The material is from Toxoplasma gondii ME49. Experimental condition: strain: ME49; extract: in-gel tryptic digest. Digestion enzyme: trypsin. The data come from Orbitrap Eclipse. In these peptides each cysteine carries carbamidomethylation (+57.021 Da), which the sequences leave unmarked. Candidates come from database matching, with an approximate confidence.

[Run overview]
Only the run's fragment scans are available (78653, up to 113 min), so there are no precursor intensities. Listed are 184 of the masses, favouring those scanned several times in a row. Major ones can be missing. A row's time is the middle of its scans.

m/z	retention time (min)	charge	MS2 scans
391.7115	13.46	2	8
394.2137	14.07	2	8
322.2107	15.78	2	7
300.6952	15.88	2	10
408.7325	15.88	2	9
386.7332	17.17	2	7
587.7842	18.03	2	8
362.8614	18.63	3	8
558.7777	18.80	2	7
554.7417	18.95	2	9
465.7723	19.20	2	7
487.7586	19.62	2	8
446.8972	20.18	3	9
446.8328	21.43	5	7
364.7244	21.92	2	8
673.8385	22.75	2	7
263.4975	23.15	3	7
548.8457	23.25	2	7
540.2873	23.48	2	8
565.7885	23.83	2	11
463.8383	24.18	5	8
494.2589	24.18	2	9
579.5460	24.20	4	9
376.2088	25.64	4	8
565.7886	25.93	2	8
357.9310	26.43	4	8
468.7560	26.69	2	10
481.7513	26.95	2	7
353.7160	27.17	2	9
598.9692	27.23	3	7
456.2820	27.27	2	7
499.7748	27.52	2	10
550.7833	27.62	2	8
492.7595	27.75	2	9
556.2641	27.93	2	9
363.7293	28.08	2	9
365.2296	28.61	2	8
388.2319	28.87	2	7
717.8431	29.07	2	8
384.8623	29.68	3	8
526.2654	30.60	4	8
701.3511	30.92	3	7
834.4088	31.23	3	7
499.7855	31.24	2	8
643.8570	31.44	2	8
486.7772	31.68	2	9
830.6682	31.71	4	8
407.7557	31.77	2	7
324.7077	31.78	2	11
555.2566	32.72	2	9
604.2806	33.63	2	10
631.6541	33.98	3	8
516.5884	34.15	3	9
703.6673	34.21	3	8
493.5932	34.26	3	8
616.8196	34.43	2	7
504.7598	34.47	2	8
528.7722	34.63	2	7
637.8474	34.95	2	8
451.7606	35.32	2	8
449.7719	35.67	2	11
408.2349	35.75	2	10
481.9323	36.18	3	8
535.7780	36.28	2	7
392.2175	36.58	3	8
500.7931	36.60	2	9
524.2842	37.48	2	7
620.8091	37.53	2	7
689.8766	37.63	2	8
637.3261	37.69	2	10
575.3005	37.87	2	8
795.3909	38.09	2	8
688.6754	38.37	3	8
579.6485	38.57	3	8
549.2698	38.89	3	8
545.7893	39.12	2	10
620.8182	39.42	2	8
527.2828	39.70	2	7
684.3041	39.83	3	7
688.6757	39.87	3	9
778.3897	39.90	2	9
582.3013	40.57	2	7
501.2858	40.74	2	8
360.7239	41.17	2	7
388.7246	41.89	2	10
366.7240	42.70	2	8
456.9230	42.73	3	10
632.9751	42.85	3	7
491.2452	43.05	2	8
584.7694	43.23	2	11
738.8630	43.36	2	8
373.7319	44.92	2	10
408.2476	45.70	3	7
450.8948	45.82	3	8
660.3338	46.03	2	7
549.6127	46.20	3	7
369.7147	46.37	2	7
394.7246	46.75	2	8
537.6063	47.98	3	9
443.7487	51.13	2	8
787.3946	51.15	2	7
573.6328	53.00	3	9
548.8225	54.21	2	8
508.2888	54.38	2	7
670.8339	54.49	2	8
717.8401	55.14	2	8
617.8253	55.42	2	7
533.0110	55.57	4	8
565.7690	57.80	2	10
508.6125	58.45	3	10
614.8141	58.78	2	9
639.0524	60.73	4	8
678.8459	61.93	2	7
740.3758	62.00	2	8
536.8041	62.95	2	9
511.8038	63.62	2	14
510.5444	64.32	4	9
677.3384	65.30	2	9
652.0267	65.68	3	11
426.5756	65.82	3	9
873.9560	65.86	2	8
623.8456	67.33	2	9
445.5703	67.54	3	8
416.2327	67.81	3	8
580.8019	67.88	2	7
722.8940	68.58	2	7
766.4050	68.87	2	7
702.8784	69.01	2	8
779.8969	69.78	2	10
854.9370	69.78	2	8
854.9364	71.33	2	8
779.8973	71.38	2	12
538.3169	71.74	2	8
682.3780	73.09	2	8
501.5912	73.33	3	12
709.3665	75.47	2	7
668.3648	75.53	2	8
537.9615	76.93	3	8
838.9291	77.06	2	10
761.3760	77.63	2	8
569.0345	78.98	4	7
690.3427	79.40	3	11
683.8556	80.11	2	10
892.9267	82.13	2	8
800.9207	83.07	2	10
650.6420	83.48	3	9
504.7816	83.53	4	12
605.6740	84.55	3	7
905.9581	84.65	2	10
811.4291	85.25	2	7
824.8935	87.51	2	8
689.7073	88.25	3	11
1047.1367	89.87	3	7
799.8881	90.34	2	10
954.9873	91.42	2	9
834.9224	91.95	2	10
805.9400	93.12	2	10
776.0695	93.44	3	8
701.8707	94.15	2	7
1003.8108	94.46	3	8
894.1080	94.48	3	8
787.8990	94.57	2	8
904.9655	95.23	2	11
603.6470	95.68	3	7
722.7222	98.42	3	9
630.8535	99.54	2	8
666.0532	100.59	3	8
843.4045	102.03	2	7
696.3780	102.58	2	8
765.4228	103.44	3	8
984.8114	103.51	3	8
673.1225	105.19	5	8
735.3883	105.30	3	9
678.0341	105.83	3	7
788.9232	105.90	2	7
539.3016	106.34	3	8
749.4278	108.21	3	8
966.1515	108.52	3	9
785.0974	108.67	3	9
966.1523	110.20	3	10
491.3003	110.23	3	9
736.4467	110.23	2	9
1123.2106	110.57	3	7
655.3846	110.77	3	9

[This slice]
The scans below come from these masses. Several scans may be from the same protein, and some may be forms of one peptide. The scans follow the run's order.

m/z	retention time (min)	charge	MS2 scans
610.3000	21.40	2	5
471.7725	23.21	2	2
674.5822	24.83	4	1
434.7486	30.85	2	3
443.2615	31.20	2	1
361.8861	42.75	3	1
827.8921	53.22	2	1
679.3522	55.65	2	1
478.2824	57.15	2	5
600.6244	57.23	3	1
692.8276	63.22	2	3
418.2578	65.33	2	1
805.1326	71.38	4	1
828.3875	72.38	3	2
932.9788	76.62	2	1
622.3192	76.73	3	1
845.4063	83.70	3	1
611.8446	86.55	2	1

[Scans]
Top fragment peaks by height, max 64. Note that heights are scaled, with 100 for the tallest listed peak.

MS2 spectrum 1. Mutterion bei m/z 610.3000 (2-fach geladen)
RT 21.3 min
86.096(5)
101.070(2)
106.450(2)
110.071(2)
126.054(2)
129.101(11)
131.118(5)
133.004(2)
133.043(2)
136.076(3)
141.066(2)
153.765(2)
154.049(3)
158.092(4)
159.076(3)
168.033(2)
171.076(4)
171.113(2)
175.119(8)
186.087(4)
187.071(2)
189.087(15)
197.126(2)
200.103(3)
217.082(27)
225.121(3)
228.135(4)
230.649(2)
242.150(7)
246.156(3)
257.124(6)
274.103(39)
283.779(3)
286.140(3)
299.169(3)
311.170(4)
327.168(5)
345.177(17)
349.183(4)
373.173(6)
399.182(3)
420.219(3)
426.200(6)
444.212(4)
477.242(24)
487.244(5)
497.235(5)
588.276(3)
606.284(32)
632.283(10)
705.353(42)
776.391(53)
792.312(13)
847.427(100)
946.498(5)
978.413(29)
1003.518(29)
Match: SEGVAAVEGASSR - very strong, 99%
Protein: Uncharacterized protein (TGME49_254300, S8FDG7)
Labelled peaks: [(141.066, "int(AS-H2O)"), (158.092, "y1-NH3"), (159.076, "int(AS)"), (171.113, "int(VA)"), (175.119, "y1"), (187.071, "int(EG)"), (189.087, "a2"), (217.082, "b2"), (228.135, "int(GVA)"), (242.150, "int(VAA)"), (274.103, "b3"), (286.140, "int(EGV)"), (299.169, "int(GVAA)"), (345.177, "a4"), (349.183, "y3"), (373.173, "b4"), (420.219, "y4"), (426.200, "b5-H2O"), (444.212, "b5"), (477.242, "y5"), (497.235, "b6-H2O"), (588.276, "y6-H2O"), (606.284, "y6"), (705.353, "y7"), (776.391, "y8"), (847.427, "y9"), (946.498, "y10"), (1003.518, "y11")]

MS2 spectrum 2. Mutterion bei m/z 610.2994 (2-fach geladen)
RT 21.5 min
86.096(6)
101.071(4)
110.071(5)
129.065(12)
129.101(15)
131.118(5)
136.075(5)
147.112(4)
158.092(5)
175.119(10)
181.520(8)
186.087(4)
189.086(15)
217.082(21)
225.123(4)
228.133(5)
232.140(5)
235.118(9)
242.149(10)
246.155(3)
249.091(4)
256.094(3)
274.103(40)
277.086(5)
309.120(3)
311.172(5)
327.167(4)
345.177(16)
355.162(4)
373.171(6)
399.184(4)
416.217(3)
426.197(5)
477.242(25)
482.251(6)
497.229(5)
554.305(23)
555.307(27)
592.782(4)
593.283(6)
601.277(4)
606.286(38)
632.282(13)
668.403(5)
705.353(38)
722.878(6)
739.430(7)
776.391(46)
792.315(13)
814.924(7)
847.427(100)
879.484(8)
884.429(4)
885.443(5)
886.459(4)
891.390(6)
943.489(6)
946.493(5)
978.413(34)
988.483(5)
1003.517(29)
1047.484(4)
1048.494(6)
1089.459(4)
The same precursor as scan 1 and at about the same time. The peaks in common include that scan's y1, y5, y6, y7, y8, y9, y10 and y11.
Match: SEGVAAVEGASSR - very strong, 99%
Protein: Uncharacterized protein (TGME49_254300, S8FDG7)
Labelled peaks: [(101.071, "int(GA-CO)"), (129.065, "int(GA)"), (158.092, "y1-NH3"), (175.119, "y1"), (189.086, "a2"), (217.082, "b2"), (228.133, "int(GVA)"), (242.149, "int(VAA)"), (256.094, "b3-H2O"), (274.103, "b3"), (345.177, "a4"), (355.162, "b4-H2O"), (373.171, "b4"), (426.197, "b5-H2O"), (477.242, "y5"), (497.229, "b6-H2O"), (606.286, "y6"), (705.353, "y7"), (776.391, "y8"), (847.427, "y9"), (946.493, "y10"), (1003.517, "y11")]

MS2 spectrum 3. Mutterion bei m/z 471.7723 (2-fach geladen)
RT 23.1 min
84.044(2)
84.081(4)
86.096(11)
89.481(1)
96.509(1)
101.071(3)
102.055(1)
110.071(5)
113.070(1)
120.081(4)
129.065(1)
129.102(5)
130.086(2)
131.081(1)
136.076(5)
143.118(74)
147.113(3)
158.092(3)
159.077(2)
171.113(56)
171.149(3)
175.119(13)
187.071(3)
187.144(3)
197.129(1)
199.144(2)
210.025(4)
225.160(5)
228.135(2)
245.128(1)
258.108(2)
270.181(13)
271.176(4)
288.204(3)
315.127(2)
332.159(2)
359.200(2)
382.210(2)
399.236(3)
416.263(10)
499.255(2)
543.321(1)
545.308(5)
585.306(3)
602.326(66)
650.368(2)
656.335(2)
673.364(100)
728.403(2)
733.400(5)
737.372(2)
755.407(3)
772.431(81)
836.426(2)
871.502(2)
Match: AVVAGEQLR - very strong, 99%
Protein: Uncharacterized protein (TGME49_254300, S8FDG7)
Labelled peaks: [(84.044, "immonium E-H2O"), (86.096, "immonium L/I"), (101.071, "immonium Q"), (102.055, "immonium E"), (129.065, "int(AG)"), (143.118, "a2"), (158.092, "y1-NH3"), (159.077, "int(GE-CO)"), (171.113, "b2"), (171.149, "int(VV-CO)"), (175.119, "y1"), (187.071, "int(GE)"), (199.144, "int(VV)"), (228.135, "int(VAG)"), (258.108, "int(EQ)"), (270.181, "b3"), (271.176, "y2-NH3"), (288.204, "y2"), (399.236, "y3-NH3"), (416.263, "y3"), (545.308, "y4"), (602.326, "y5"), (656.335, "y6-NH3"), (673.364, "y6"), (755.407, "y7-NH3"), (772.431, "y7"), (871.502, "y8")]

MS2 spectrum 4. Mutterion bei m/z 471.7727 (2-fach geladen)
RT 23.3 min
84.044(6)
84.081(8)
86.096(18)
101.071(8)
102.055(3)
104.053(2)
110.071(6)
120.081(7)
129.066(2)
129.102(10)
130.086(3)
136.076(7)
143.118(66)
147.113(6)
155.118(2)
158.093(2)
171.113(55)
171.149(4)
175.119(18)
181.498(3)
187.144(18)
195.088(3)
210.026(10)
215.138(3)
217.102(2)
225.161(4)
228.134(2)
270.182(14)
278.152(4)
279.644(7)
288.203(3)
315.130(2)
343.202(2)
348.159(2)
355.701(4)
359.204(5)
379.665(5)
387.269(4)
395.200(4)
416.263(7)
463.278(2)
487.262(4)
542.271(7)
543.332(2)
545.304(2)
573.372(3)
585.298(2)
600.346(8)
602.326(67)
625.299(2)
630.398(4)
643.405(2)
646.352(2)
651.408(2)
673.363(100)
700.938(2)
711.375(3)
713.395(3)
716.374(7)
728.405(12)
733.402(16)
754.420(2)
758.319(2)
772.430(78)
The same precursor as scan 3 and at about the same time. Recurring here: scan 3's b3, y1, y2, y3, y4, y5, y6 and y7.
Match: AVVAGEQLR - very strong, 99%
Protein: Uncharacterized protein (TGME49_254300, S8FDG7)
Labelled peaks: [(84.044, "immonium E-H2O"), (86.096, "immonium L/I"), (101.071, "immonium Q"), (102.055, "immonium E"), (129.066, "int(AG)"), (143.118, "a2"), (158.093, "y1-NH3"), (171.113, "b2"), (175.119, "y1"), (228.134, "int(VAG)"), (270.182, "b3"), (288.203, "y2"), (315.130, "int(GEQ)"), (416.263, "y3"), (545.304, "y4"), (585.298, "y5-NH3"), (602.326, "y5"), (673.363, "y6"), (754.420, "y7-H2O"), (772.430, "y7")]

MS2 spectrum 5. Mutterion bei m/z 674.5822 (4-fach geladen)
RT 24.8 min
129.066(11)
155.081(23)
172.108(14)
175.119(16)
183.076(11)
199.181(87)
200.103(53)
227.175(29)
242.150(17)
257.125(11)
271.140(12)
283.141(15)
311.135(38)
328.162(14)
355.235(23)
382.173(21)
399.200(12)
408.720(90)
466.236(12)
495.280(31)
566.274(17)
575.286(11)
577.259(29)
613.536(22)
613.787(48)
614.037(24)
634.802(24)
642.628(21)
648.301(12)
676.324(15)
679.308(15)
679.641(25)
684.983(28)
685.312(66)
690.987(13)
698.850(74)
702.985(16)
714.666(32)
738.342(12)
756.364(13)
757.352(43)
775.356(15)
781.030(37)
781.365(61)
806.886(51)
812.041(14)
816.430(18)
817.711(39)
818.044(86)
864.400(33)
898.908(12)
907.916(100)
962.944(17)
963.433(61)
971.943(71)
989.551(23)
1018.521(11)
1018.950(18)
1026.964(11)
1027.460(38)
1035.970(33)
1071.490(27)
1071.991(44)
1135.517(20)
Match: LLQAGAAQQSDTDKHAEDERENLR - very strong, 99%
Protein: Uncharacterized protein (TGME49_254300, S8FDG7)
Labelled peaks: [(129.066, "int(AG)"), (172.108, "int(QA-CO)"), (175.119, "y1"), (199.181, "a2"), (200.103, "int(QA)"), (227.175, "b2"), (242.150, "int(LQ)"), (257.125, "int(QQ)"), (271.140, "int(AAQ)"), (328.162, "int(AQQ)"), (355.235, "b3"), (399.200, "int(AAQQ)"), (408.720, "y6 2+"), (466.236, "y7 2+"), (566.274, "y9 2+"), (634.802, "y10 2+"), (648.301, "y16 3+"), (690.987, "y17 3+"), (698.850, "y11 2+"), (714.666, "y18 3+"), (738.342, "y19 3+"), (756.364, "y12 2+"), (757.352, "y20 3+"), (781.030, "y21 3+"), (781.365, "y21 3+ isotope"), (806.886, "y13 2+"), (816.430, "y6"), (864.400, "y14 2+"), (898.908, "y15-H2O 2+"), (907.916, "y15 2+"), (962.944, "y16-H2O 2+"), (963.433, "y16-NH3 2+"), (971.943, "y16 2+"), (1026.964, "y17-H2O 2+"), (1027.460, "y17-NH3 2+"), (1035.970, "y17 2+"), (1071.490, "y18 2+"), (1071.991, "y18 2+ isotope"), (1135.517, "y20 2+")]

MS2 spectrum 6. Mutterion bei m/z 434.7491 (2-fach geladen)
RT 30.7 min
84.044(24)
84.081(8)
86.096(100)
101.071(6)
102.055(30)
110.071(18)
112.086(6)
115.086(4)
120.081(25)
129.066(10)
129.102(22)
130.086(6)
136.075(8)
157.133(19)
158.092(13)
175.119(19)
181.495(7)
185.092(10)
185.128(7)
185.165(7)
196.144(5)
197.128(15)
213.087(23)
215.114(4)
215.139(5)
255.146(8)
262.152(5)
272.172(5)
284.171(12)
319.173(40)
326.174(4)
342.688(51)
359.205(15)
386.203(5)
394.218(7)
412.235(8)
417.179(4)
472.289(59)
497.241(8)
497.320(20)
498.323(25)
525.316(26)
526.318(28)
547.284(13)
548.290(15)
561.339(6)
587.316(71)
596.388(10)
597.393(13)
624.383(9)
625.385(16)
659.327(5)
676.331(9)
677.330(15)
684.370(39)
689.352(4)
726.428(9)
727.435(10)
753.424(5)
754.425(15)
Match: LAPDLSPR - very strong, 99%
Protein: Uncharacterized protein (TGME49_254300, S8FDG7)
Labelled peaks: [(86.096, "immonium L/I"), (112.086, "immonium R-NH3"), (157.133, "a2"), (158.092, "y1-NH3"), (175.119, "y1"), (185.092, "int(SP)"), (185.128, "b2"), (213.087, "int(PD)"), (255.146, "y2-NH3"), (272.172, "y2"), (326.174, "int(PDL)"), (342.688, "y6 2+"), (359.205, "y3"), (472.289, "y4"), (587.316, "y5"), (684.370, "y6")]
Probable co-eluting peptide: RPGTLVEIDSGR, 3+, precursor 433.91. Ions: y3 319.173, b5 525.316, y5 547.284, b6 624.383, y6 676.331, b7 753.424

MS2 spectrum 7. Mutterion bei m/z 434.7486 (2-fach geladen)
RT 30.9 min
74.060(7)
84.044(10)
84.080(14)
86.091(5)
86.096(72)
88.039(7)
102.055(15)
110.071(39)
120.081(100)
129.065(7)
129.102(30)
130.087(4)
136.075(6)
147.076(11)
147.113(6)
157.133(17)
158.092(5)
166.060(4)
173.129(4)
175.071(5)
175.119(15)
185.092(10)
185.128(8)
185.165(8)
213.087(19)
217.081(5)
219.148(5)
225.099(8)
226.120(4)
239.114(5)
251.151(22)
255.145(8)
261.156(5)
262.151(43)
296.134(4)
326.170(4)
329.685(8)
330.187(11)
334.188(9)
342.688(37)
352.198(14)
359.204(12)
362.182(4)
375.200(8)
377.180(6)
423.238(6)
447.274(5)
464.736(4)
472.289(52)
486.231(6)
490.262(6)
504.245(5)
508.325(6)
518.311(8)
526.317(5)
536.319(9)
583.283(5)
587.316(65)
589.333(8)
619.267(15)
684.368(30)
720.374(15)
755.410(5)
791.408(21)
The same precursor as scan 6 and at about the same time. Shared peaks include scan 6's b2, y1, y3, y4, y5, y6 and y6 2+.
Match: LAPDLSPR - very strong, 99%
Protein: Uncharacterized protein (TGME49_254300, S8FDG7)
Labelled peaks: [(86.096, "immonium L/I"), (88.039, "immonium D"), (157.133, "a2"), (158.092, "y1-NH3"), (175.119, "y1"), (185.128, "b2"), (255.145, "y2-NH3"), (326.170, "int(PDL)"), (342.688, "y6 2+"), (359.204, "y3"), (472.289, "y4"), (587.316, "y5"), (684.368, "y6"), (755.410, "y7")]
Probable co-eluting peptide: LHTLAFDENNK, 3+, precursor 434.55. Ions: y1 147.113, b2 251.151, y2 261.156, b3 352.198, y3 375.200, y4 504.245, b5 536.319, y5 619.267

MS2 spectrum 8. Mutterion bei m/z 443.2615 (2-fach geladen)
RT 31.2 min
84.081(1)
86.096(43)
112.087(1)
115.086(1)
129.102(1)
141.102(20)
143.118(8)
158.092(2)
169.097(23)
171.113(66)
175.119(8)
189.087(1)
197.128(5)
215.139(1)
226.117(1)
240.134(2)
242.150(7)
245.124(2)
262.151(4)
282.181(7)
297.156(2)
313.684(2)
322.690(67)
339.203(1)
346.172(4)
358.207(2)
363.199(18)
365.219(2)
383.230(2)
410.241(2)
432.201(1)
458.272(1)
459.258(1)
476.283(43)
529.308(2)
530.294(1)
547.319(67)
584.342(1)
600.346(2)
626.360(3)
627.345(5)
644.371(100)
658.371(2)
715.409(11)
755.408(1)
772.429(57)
Match: LGPGVSLSR - weak, 55%; alternatively other - weak, 45%
Protein: Uncharacterized protein (TGME49_254300, S8FDG7), if the peptide is right
Labelled peaks: [(86.096, "immonium L/I"), (112.087, "immonium R-NH3"), (143.118, "a2"), (158.092, "y1-NH3"), (171.113, "b2"), (175.119, "y1"), (245.124, "y2-NH3"), (262.151, "y2"), (358.207, "y7 2+"), (600.346, "y6-H2O"), (715.409, "y7"), (755.408, "y8-NH3"), (772.429, "y8")]

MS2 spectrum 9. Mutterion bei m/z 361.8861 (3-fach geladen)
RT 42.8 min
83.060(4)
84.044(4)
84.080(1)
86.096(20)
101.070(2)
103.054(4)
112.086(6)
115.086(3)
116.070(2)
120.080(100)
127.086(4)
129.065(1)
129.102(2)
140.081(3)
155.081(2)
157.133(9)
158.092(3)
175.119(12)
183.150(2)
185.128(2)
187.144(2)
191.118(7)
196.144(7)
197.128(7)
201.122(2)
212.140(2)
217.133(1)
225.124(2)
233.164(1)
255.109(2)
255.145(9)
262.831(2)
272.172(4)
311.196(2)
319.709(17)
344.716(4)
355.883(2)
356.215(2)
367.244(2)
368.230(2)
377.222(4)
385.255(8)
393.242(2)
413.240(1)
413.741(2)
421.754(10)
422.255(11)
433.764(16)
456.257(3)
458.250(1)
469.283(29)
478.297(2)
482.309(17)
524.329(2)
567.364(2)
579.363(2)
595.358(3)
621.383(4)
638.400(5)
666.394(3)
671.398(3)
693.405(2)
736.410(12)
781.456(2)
Match: QLGPFRPLR - very strong, 99%
Protein: Uncharacterized protein (TGME49_254300, S8FDG7)
Labelled peaks: [(84.044, "immonium Q-NH3"), (86.096, "immonium L/I"), (101.070, "a1"), (112.086, "immonium R-NH3"), (120.080, "immonium F"), (127.086, "int(GP-CO)"), (155.081, "int(GP)"), (158.092, "y1-NH3"), (175.119, "y1"), (225.124, "b2-NH3"), (344.716, "y5 2+"), (355.883, "prec-H2O 3+"), (356.215, "prec-H2O 3+ isotope"), (367.244, "y3-H2O"), (368.230, "y3-NH3"), (385.255, "y3"), (393.242, "y6 2+"), (413.240, "y7-NH3 2+"), (421.754, "y7 2+"), (422.255, "y7 2+ isotope"), (458.250, "int(GPFR)"), (478.297, "y8 2+"), (524.329, "y4-NH3"), (671.398, "y5-NH3")]

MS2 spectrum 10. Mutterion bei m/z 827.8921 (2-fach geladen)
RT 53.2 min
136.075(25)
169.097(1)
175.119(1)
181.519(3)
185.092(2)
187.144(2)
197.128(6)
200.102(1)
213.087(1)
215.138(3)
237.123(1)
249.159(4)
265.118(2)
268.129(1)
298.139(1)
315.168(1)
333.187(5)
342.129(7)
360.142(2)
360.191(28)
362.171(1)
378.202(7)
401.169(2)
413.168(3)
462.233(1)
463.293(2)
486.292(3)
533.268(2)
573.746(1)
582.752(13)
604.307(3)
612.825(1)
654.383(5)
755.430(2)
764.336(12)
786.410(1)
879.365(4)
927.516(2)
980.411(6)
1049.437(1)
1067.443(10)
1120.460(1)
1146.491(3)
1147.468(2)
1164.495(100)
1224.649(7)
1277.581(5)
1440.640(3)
Match: LTYLPSTDCAAETGR - very strong, 99%
Protein: Uncharacterized protein (TGME49_254300, S8FDG7)
Labelled peaks: [(136.075, "immonium Y"), (175.119, "y1"), (185.092, "int(PS)"), (187.144, "a2"), (197.128, "b2-H2O"), (215.138, "b2"), (237.123, "int(TY-CO)"), (265.118, "int(TY)"), (333.187, "y3"), (360.191, "b3-H2O"), (378.202, "b3"), (401.169, "int(PSTD)"), (462.233, "y4"), (533.268, "y5"), (573.746, "y11-H2O 2+"), (582.752, "y11 2+"), (604.307, "y6"), (764.336, "y7"), (879.365, "y8"), (980.411, "y9"), (1049.437, "y10-H2O"), (1067.443, "y10"), (1146.491, "y11-H2O"), (1147.468, "y11-NH3"), (1164.495, "y11"), (1277.581, "y12"), (1440.640, "y13")]

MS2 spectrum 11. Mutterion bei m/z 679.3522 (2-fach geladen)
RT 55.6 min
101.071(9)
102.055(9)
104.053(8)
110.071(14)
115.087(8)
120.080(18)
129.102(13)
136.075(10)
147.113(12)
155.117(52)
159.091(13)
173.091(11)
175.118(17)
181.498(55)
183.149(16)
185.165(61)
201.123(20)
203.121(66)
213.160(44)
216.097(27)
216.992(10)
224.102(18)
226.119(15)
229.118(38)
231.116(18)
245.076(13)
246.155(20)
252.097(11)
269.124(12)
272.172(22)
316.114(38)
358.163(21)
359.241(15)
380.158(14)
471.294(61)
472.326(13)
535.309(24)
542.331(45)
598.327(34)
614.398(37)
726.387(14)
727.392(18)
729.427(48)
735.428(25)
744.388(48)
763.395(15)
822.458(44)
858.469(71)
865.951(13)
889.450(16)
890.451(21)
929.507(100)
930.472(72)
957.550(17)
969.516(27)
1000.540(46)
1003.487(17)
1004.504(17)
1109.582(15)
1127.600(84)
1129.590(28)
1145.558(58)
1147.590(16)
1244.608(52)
Match: IDEAAEDAAIIAR - very strong, 99%
Protein: Uncharacterized protein (TGME49_254300, S8FDG7)
Labelled peaks: [(102.055, "immonium E"), (175.118, "y1"), (201.123, "a2"), (229.118, "b2"), (246.155, "y2"), (316.114, "int(DEA)"), (358.163, "b3"), (359.241, "y3"), (472.326, "y4"), (614.398, "y6"), (729.427, "y7"), (858.469, "y8"), (929.507, "y9"), (1000.540, "y10"), (1129.590, "y11"), (1244.608, "y12")]

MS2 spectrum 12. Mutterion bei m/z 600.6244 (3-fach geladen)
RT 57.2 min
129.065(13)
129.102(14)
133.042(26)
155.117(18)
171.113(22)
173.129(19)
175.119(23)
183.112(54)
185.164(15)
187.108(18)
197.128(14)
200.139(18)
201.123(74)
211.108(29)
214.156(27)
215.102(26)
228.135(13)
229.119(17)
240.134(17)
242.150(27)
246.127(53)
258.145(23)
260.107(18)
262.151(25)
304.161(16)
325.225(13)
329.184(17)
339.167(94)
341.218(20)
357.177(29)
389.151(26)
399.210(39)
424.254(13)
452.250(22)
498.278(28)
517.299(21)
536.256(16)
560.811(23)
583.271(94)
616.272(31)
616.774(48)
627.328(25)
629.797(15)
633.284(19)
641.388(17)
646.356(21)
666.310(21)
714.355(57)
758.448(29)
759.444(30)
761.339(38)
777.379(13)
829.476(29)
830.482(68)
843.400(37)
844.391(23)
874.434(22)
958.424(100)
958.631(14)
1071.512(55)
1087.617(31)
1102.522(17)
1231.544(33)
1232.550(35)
Match: EVQLVCLDESEVHSR - very strong, 99%
Protein: Uncharacterized protein (TGME49_254300, S8FDG7)
Labelled peaks: [(133.042, "immonium C(cam)"), (175.119, "y1"), (200.139, "int(VQ-CO)"), (201.123, "a2"), (211.108, "b2-H2O"), (214.156, "int(QL-CO)"), (228.135, "int(VQ)"), (229.119, "b2"), (242.150, "int(QL)"), (260.107, "int(VC)"), (262.151, "y2"), (329.184, "a3"), (339.167, "b3-H2O"), (341.218, "int(VQL)"), (357.177, "b3"), (389.151, "int(CLD)"), (399.210, "y3"), (452.250, "b4-H2O"), (498.278, "y4"), (536.256, "y9 2+"), (616.272, "y10 2+"), (627.328, "y5"), (714.355, "y6"), (761.339, "b13-NH3 2+"), (777.379, "y13-H2O 2+"), (843.400, "y7"), (958.424, "y8"), (1071.512, "y9"), (1231.544, "y10"), (1232.550, "y10 isotope")]

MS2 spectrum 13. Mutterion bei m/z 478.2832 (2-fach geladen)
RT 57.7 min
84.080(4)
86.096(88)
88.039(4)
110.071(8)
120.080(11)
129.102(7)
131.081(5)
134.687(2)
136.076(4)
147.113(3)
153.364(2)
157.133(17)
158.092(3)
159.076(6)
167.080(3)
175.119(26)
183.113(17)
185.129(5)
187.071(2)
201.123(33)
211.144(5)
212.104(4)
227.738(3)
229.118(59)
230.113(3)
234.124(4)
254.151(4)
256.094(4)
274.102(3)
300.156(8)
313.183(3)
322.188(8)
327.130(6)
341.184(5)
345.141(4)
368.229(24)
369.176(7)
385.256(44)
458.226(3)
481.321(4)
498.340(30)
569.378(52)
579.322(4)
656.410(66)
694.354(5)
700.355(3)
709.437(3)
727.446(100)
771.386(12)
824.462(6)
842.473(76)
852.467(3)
Match: LDASALPLR - very strong, 99%
Protein: Uncharacterized protein (TGME49_254300, S8FDG7)
Labelled peaks: [(86.096, "immonium L/I"), (88.039, "immonium D"), (131.081, "int(AS-CO)"), (157.133, "int(AL-CO)"), (158.092, "y1-NH3"), (159.076, "int(AS)"), (175.119, "y1"), (185.129, "int(AL)"), (187.071, "int(DA)"), (201.123, "a2"), (211.144, "int(LP)"), (212.104, "int(ASA-H2O)"), (229.118, "b2"), (230.113, "int(ASA)"), (256.094, "int(DAS-H2O)"), (274.102, "int(DAS)"), (300.156, "b3"), (345.141, "int(DASA)"), (368.229, "y3-NH3"), (369.176, "b4-H2O"), (385.256, "y3"), (458.226, "b5"), (498.340, "y4"), (569.378, "y5"), (656.410, "y6"), (709.437, "y7-H2O"), (727.446, "y7"), (824.462, "y8-H2O"), (842.473, "y8")]

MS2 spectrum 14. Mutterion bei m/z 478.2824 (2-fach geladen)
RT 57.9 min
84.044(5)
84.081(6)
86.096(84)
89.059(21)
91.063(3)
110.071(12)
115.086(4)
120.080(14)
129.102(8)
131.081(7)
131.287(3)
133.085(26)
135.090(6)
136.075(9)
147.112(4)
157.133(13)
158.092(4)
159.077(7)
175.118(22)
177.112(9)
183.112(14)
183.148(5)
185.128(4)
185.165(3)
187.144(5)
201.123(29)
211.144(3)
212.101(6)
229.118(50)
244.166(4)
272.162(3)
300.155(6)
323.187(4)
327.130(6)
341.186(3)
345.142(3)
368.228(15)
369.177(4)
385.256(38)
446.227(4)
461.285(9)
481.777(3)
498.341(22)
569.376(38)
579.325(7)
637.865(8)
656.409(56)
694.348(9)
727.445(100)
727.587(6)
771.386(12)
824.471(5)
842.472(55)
The same precursor as scan 13 and at about the same time. Shared peaks include scan 13's b3, y1, y3, y4, y5, y6, y7 and y8.
Match: LDASALPLR - very strong, 99%
Protein: Uncharacterized protein (TGME49_254300, S8FDG7)
Labelled peaks: [(86.096, "immonium L/I"), (131.081, "int(AS-CO)"), (157.133, "int(AL-CO)"), (158.092, "y1-NH3"), (159.077, "int(AS)"), (175.118, "y1"), (183.148, "int(LP-CO)"), (185.128, "int(AL)"), (201.123, "a2"), (211.144, "int(LP)"), (229.118, "b2"), (272.162, "a3"), (300.155, "b3"), (345.142, "int(DASA)"), (368.228, "y3-NH3"), (369.177, "b4-H2O"), (385.256, "y3"), (498.341, "y4"), (569.376, "y5"), (656.409, "y6"), (727.445, "y7"), (842.472, "y8")]

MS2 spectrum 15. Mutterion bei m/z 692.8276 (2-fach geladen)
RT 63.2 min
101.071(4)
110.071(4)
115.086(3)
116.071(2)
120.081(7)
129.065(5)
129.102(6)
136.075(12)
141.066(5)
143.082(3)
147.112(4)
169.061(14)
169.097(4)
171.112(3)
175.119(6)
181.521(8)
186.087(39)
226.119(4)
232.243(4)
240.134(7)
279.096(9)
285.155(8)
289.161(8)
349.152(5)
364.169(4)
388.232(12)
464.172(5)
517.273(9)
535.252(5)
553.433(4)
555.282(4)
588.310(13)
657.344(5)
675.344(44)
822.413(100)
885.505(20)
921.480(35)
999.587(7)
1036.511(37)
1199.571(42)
Match: GQYDVFSAEVGGR - very strong, 99%
Protein: Uncharacterized protein (TGME49_254300, S8FDG7)
Labelled peaks: [(101.071, "immonium Q"), (120.081, "immonium F"), (136.075, "immonium Y"), (169.061, "b2-NH3"), (175.119, "y1"), (186.087, "b2"), (279.096, "int(YD)"), (289.161, "y3"), (349.152, "b3"), (388.232, "y4"), (464.172, "b4"), (517.273, "y5"), (588.310, "y6"), (675.344, "y7"), (822.413, "y8"), (921.480, "y9"), (1036.511, "y10"), (1199.571, "y11")]

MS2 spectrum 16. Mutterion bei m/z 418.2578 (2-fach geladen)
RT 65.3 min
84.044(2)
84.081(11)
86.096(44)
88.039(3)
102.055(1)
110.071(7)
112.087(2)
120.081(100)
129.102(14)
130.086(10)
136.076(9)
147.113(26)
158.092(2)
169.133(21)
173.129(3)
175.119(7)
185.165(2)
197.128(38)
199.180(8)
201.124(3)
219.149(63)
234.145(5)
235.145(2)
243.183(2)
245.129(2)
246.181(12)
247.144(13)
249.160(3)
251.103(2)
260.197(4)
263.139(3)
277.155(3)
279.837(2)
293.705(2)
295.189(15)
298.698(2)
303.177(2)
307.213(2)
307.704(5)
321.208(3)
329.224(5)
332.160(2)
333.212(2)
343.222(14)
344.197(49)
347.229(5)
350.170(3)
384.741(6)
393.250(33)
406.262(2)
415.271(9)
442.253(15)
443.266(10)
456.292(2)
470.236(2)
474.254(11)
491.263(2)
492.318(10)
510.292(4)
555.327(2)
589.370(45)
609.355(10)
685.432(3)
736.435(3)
Match: VFPVFVK - very strong, 99%
Protein: Uncharacterized protein (TGME49_254300, S8FDG7)
Labelled peaks: [(84.081, "immonium K-NH3"), (120.081, "immonium F"), (129.102, "y1-H2O"), (130.086, "y1-NH3"), (147.113, "y1"), (169.133, "int(PV-CO)"), (197.128, "int(PV)"), (219.149, "a2"), (245.129, "int(FP)"), (246.181, "y2"), (247.144, "b2"), (295.189, "y5 2+"), (344.197, "b3"), (393.250, "y3"), (415.271, "a4"), (443.266, "b4"), (491.263, "int(FPVF)"), (492.318, "y4"), (589.370, "y5"), (736.435, "y6")]

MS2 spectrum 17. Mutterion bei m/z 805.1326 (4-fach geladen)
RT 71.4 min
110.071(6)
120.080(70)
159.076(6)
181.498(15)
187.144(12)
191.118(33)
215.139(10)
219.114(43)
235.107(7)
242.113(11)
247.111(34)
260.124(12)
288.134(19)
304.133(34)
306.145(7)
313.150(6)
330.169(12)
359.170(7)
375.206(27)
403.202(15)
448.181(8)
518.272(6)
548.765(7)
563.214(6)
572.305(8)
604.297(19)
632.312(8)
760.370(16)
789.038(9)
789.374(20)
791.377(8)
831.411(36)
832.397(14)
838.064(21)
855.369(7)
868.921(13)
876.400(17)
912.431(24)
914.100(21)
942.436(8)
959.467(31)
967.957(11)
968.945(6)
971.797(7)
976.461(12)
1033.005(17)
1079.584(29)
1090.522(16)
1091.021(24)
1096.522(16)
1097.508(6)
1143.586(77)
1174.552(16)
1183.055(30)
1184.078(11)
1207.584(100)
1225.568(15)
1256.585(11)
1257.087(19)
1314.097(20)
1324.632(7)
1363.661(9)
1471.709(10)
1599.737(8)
Match: FASATLDFGQDLQSHQFVEHQAQNAQGSR - very strong, 99%
Protein: Uncharacterized protein (TGME49_254300, S8FDG7)
Labelled peaks: [(110.071, "immonium H"), (120.080, "immonium F"), (159.076, "int(AS)"), (187.144, "int(TL-CO)"), (191.118, "a2"), (215.139, "int(TL)"), (219.114, "b2"), (242.113, "int(SAT-H2O)"), (260.124, "int(SAT)"), (288.134, "b3-H2O"), (306.145, "b3"), (330.169, "int(TLD)"), (359.170, "b4-H2O"), (375.206, "int(QFV)"), (448.181, "int(DFGQ)"), (518.272, "y5"), (548.765, "y10 2+"), (632.312, "y6"), (760.370, "y7"), (789.038, "y21 3+"), (789.374, "y21 3+ isotope"), (791.377, "y14-H2O 2+"), (831.411, "y8"), (838.064, "y22 3+"), (868.921, "y15 2+"), (876.400, "y23 3+"), (912.431, "y16 2+"), (914.100, "y24 3+"), (942.436, "y9-NH3"), (959.467, "y9"), (967.957, "y17-NH3 2+"), (976.461, "y17 2+"), (1033.005, "y18 2+"), (1090.522, "y19 2+"), (1091.021, "y19 2+ isotope"), (1096.522, "y10"), (1174.552, "y21-NH3 2+"), (1183.055, "y21 2+"), (1225.568, "y11"), (1256.585, "y22 2+"), (1257.087, "y22 2+ isotope"), (1314.097, "y23 2+"), (1324.632, "y12"), (1471.709, "y13")]

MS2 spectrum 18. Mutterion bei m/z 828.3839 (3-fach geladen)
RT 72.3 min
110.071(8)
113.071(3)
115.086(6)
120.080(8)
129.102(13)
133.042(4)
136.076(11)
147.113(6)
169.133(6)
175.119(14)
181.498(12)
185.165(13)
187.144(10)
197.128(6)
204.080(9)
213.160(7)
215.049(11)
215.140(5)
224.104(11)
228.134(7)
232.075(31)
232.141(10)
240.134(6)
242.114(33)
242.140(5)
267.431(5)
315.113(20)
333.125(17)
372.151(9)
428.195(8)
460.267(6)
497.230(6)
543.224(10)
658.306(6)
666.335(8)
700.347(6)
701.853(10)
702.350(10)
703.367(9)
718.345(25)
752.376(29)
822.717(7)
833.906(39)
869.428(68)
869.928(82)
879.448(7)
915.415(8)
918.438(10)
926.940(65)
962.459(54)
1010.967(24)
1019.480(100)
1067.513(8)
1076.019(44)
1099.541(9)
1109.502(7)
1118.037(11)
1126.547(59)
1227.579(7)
Match: ACTLNADAYTASQALVDEEERR - very strong, 99%
Protein: Uncharacterized protein (TGME49_254300, S8FDG7)
Labelled peaks: [(133.042, "immonium C(cam)"), (136.076, "immonium Y"), (175.119, "y1"), (185.165, "int(LV-CO)"), (187.144, "int(TL-CO)"), (197.128, "int(TL-H2O)"), (204.080, "a2"), (213.160, "int(LV)"), (215.140, "int(TL)"), (228.134, "int(LN)"), (232.075, "b2"), (315.113, "b3-H2O"), (333.125, "b3"), (372.151, "int(NADA)"), (428.195, "b4-H2O"), (460.267, "y3"), (543.224, "b5-NH3"), (666.335, "y11 2+"), (700.347, "y5-H2O"), (701.853, "y12 2+"), (702.350, "y12 2+ isotope"), (718.345, "y5"), (752.376, "y13 2+"), (822.717, "prec-NH3 3+"), (833.906, "y14 2+"), (869.428, "y15 2+"), (869.928, "y15 2+ isotope"), (915.415, "y7-NH3"), (918.438, "y16-NH3 2+"), (926.940, "y16 2+"), (962.459, "y17 2+"), (1010.967, "y18-NH3 2+"), (1019.480, "y18 2+"), (1067.513, "y19-NH3 2+"), (1076.019, "y19 2+"), (1099.541, "y9-NH3"), (1118.037, "y20-NH3 2+"), (1126.547, "y20 2+")]

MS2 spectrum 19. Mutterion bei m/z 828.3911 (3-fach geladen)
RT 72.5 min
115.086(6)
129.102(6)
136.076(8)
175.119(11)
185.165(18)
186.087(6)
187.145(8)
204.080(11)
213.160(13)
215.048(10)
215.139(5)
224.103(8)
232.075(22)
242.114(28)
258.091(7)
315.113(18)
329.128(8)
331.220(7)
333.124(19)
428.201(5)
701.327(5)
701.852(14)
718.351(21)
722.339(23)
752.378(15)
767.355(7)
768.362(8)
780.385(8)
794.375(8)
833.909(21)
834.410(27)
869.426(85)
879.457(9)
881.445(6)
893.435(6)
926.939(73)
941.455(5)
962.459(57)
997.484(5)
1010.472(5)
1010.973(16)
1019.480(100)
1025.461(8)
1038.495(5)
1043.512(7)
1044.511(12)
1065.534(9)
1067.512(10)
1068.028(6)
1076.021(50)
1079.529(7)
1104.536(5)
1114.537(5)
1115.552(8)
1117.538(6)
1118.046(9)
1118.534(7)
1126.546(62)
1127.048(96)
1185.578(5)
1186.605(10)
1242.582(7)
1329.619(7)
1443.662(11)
Same precursor as scan 18 and at about the same time. Shared peaks include that scan's y13 2+, y14 2+, y15 2+, y16 2+, y17 2+, y18 2+, y19 2+ and y20 2+.
Match: ACTLNADAYTASQALVDEEERR - very strong, 99%
Protein: Uncharacterized protein (TGME49_254300, S8FDG7)
Labelled peaks: [(136.076, "immonium Y"), (175.119, "y1"), (185.165, "int(LV-CO)"), (186.087, "int(NA)"), (187.145, "int(TL-CO)"), (204.080, "a2"), (213.160, "int(LV)"), (215.139, "int(TL)"), (232.075, "b2"), (315.113, "b3-H2O"), (331.220, "y2"), (333.124, "b3"), (428.201, "b4-H2O"), (701.327, "y5-NH3"), (701.852, "y12 2+"), (718.351, "y5"), (752.378, "y13 2+"), (833.909, "y14 2+"), (834.410, "y14 2+ isotope"), (869.426, "y15 2+"), (926.939, "y16 2+"), (962.459, "y17 2+"), (1010.472, "y18-H2O 2+"), (1010.973, "y18-NH3 2+"), (1019.480, "y18 2+"), (1067.512, "y19-NH3 2+"), (1076.021, "y19 2+"), (1117.538, "y20-H2O 2+"), (1118.046, "y20-H2O 2+ isotope"), (1126.546, "y20 2+"), (1127.048, "y20 2+ isotope")]

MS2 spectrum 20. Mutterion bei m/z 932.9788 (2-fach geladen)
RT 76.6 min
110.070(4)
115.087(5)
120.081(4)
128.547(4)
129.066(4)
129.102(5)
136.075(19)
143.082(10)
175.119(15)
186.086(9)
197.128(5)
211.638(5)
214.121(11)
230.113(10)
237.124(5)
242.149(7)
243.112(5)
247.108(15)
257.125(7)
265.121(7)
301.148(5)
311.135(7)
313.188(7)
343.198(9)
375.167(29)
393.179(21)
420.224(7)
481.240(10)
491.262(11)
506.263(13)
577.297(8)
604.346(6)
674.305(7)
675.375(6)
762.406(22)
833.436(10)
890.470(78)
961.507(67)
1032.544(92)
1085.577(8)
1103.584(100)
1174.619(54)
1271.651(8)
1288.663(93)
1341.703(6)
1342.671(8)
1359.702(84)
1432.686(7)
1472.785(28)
Match: YTQLANAAAAGASALASASR - very strong, 99%
Protein: Uncharacterized protein (TGME49_254300, S8FDG7)
Labelled peaks: [(115.087, "int(AA-CO)"), (129.066, "int(AG)"), (136.075, "immonium Y"), (143.082, "int(AA)"), (175.119, "y1"), (186.086, "int(AN)"), (214.121, "int(AAA)"), (230.113, "int(TQ)"), (237.124, "a2"), (242.149, "int(QL)"), (247.108, "b2-H2O"), (257.125, "int(ANA)"), (265.121, "b2"), (313.188, "int(QLA)"), (343.198, "int(TQL)"), (375.167, "b3-H2O"), (393.179, "b3"), (420.224, "y4"), (491.262, "y5"), (506.263, "b4"), (577.297, "b5"), (604.346, "y6"), (675.375, "y7"), (762.406, "y8"), (890.470, "y10"), (961.507, "y11"), (1032.544, "y12"), (1085.577, "y13-H2O"), (1103.584, "y13"), (1174.619, "y14"), (1271.651, "y15-NH3"), (1288.663, "y15"), (1341.703, "y16-H2O"), (1342.671, "y16-NH3"), (1359.702, "y16"), (1472.785, "y17")]

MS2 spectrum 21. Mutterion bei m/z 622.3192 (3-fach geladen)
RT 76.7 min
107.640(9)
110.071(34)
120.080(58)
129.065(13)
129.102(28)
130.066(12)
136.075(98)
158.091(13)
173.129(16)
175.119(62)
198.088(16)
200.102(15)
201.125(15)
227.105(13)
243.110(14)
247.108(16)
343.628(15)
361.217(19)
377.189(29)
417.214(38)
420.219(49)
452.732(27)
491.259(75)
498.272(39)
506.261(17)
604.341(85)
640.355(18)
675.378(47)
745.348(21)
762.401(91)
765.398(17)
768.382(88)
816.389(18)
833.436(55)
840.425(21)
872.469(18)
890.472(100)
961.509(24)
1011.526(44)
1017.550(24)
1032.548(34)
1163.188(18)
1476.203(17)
Same neutral mass as scan 20, in a different charge state and at about the same time. The peaks in common include that scan's y4, y5, y6, y7, y8, y10, y11 and y12.
Match: YTQLANAAAAGASALASASR - strong, 90%
Protein: Uncharacterized protein (TGME49_254300, S8FDG7)
Labelled peaks: [(129.065, "int(AG)"), (136.075, "immonium Y"), (158.091, "y1-NH3"), (175.119, "y1"), (200.102, "int(AAG)"), (247.108, "b2-H2O"), (420.219, "y4"), (491.259, "y5"), (506.261, "b4"), (604.341, "y6"), (675.378, "y7"), (745.348, "b7-NH3"), (762.401, "y8"), (816.389, "b8-NH3"), (833.436, "y9"), (872.469, "y10-H2O"), (890.472, "y10"), (961.509, "y11"), (1032.548, "y12")]

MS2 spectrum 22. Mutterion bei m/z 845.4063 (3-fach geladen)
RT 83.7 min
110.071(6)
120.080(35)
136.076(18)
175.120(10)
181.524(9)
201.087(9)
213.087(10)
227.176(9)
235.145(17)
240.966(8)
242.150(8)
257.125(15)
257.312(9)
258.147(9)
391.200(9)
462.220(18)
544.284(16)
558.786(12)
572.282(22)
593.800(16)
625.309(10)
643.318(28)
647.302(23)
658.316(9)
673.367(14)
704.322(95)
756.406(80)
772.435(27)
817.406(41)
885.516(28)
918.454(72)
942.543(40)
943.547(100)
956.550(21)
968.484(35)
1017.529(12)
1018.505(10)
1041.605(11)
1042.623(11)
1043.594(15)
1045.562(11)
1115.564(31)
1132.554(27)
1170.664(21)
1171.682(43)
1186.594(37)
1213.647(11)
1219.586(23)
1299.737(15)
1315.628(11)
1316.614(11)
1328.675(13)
Match: TGLHYALPDFAESDVTLGGQGEEK - very strong, 99%
Protein: Uncharacterized protein (TGME49_254300, S8FDG7)
Labelled peaks: [(110.071, "immonium H"), (120.080, "immonium F"), (136.076, "immonium Y"), (201.087, "int(AE)"), (213.087, "int(PD)"), (258.147, "y2-H2O"), (462.220, "y4"), (572.282, "b5"), (593.800, "b11 2+"), (625.309, "b6-H2O"), (643.318, "b6"), (647.302, "y6"), (658.316, "b12 2+"), (704.322, "y7"), (756.406, "b7"), (817.406, "y8"), (918.454, "y9"), (968.484, "b9"), (1017.529, "y10"), (1115.564, "b10"), (1132.554, "y11"), (1186.594, "b11"), (1219.586, "y12"), (1315.628, "b12")]

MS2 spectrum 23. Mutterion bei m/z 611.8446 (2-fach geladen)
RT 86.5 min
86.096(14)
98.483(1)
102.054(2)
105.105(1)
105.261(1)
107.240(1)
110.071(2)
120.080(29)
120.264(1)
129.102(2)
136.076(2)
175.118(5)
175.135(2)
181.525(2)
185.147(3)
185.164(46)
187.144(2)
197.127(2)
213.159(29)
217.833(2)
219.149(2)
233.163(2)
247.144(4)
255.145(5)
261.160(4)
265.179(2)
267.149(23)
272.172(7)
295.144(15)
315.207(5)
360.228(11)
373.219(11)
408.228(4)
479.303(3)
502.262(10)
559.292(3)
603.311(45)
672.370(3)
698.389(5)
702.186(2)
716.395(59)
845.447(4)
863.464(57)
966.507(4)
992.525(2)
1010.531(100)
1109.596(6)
Match: LVFFLTETPR - very strong, 99%
Protein: Uncharacterized protein (TGME49_254300, S8FDG7)
Labelled peaks: [(86.096, "immonium L/I"), (102.054, "immonium E"), (120.080, "immonium F"), (175.118, "y1"), (185.164, "a2"), (213.159, "b2"), (219.149, "int(VF-CO)"), (233.163, "int(FL-CO)"), (247.144, "int(VF)"), (255.145, "y2-NH3"), (261.160, "int(FL)"), (267.149, "int(FF-CO)"), (272.172, "y2"), (295.144, "int(FF)"), (360.228, "b3"), (373.219, "y3"), (408.228, "int(FFL)"), (502.262, "y4"), (603.311, "y5"), (698.389, "y6-H2O"), (716.395, "y6"), (845.447, "y7-H2O"), (863.464, "y7"), (992.525, "y8-H2O"), (1010.531, "y8"), (1109.596, "y9")]

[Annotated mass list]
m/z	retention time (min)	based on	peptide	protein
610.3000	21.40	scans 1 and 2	SEGVAAVEGASSR	Uncharacterized protein (S8FDG7)
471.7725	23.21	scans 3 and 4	AVVAGEQLR	Uncharacterized protein (S8FDG7)
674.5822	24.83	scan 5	LLQAGAAQQSDTDKHAEDERENLR	Uncharacterized protein (S8FDG7)
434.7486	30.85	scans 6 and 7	LAPDLSPR	Uncharacterized protein (S8FDG7)
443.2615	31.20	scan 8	LGPGVSLSR (uncertain)	Uncharacterized protein (S8FDG7), if the peptide is right
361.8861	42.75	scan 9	QLGPFRPLR	Uncharacterized protein (S8FDG7)
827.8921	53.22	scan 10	LTYLPSTDCAAETGR	Uncharacterized protein (S8FDG7)
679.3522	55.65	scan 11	IDEAAEDAAIIAR	Uncharacterized protein (S8FDG7)
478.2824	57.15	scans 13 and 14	LDASALPLR	Uncharacterized protein (S8FDG7)
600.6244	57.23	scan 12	EVQLVCLDESEVHSR	Uncharacterized protein (S8FDG7)
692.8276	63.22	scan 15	GQYDVFSAEVGGR	Uncharacterized protein (S8FDG7)
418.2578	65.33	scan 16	VFPVFVK	Uncharacterized protein (S8FDG7)
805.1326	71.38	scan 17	FASATLDFGQDLQSHQFVEHQAQNAQGSR	Uncharacterized protein (S8FDG7)
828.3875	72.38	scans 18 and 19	ACTLNADAYTASQALVDEEERR	Uncharacterized protein (S8FDG7)
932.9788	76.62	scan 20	YTQLANAAAAGASALASASR	Uncharacterized protein (S8FDG7)
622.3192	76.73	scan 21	YTQLANAAAAGASALASASR	Uncharacterized protein (S8FDG7)
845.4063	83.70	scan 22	TGLHYALPDFAESDVTLGGQGEEK	Uncharacterized protein (S8FDG7)
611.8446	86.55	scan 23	LVFFLTETPR	Uncharacterized protein (S8FDG7)

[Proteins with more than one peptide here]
- Scans 1, 2, 3, 4, 5, 6, 7, 9, 10, 11, 12, 13, 14, 15, 16, 17, 18, 19, 20, 21, 22 and 23: 16 peptides of Uncharacterized protein (TGME49_254300, S8FDG7). These scans cover residues 61-89, 256-264, 323-331, 404-425, 437-460, 617-633, 658-681, 752-764, 808-822, 967-986, 1134-1148, 1191-1200, 1364-1376, 1406-1412 and 1464-1476 of its 1776 residues. Scan 8 may belong here too.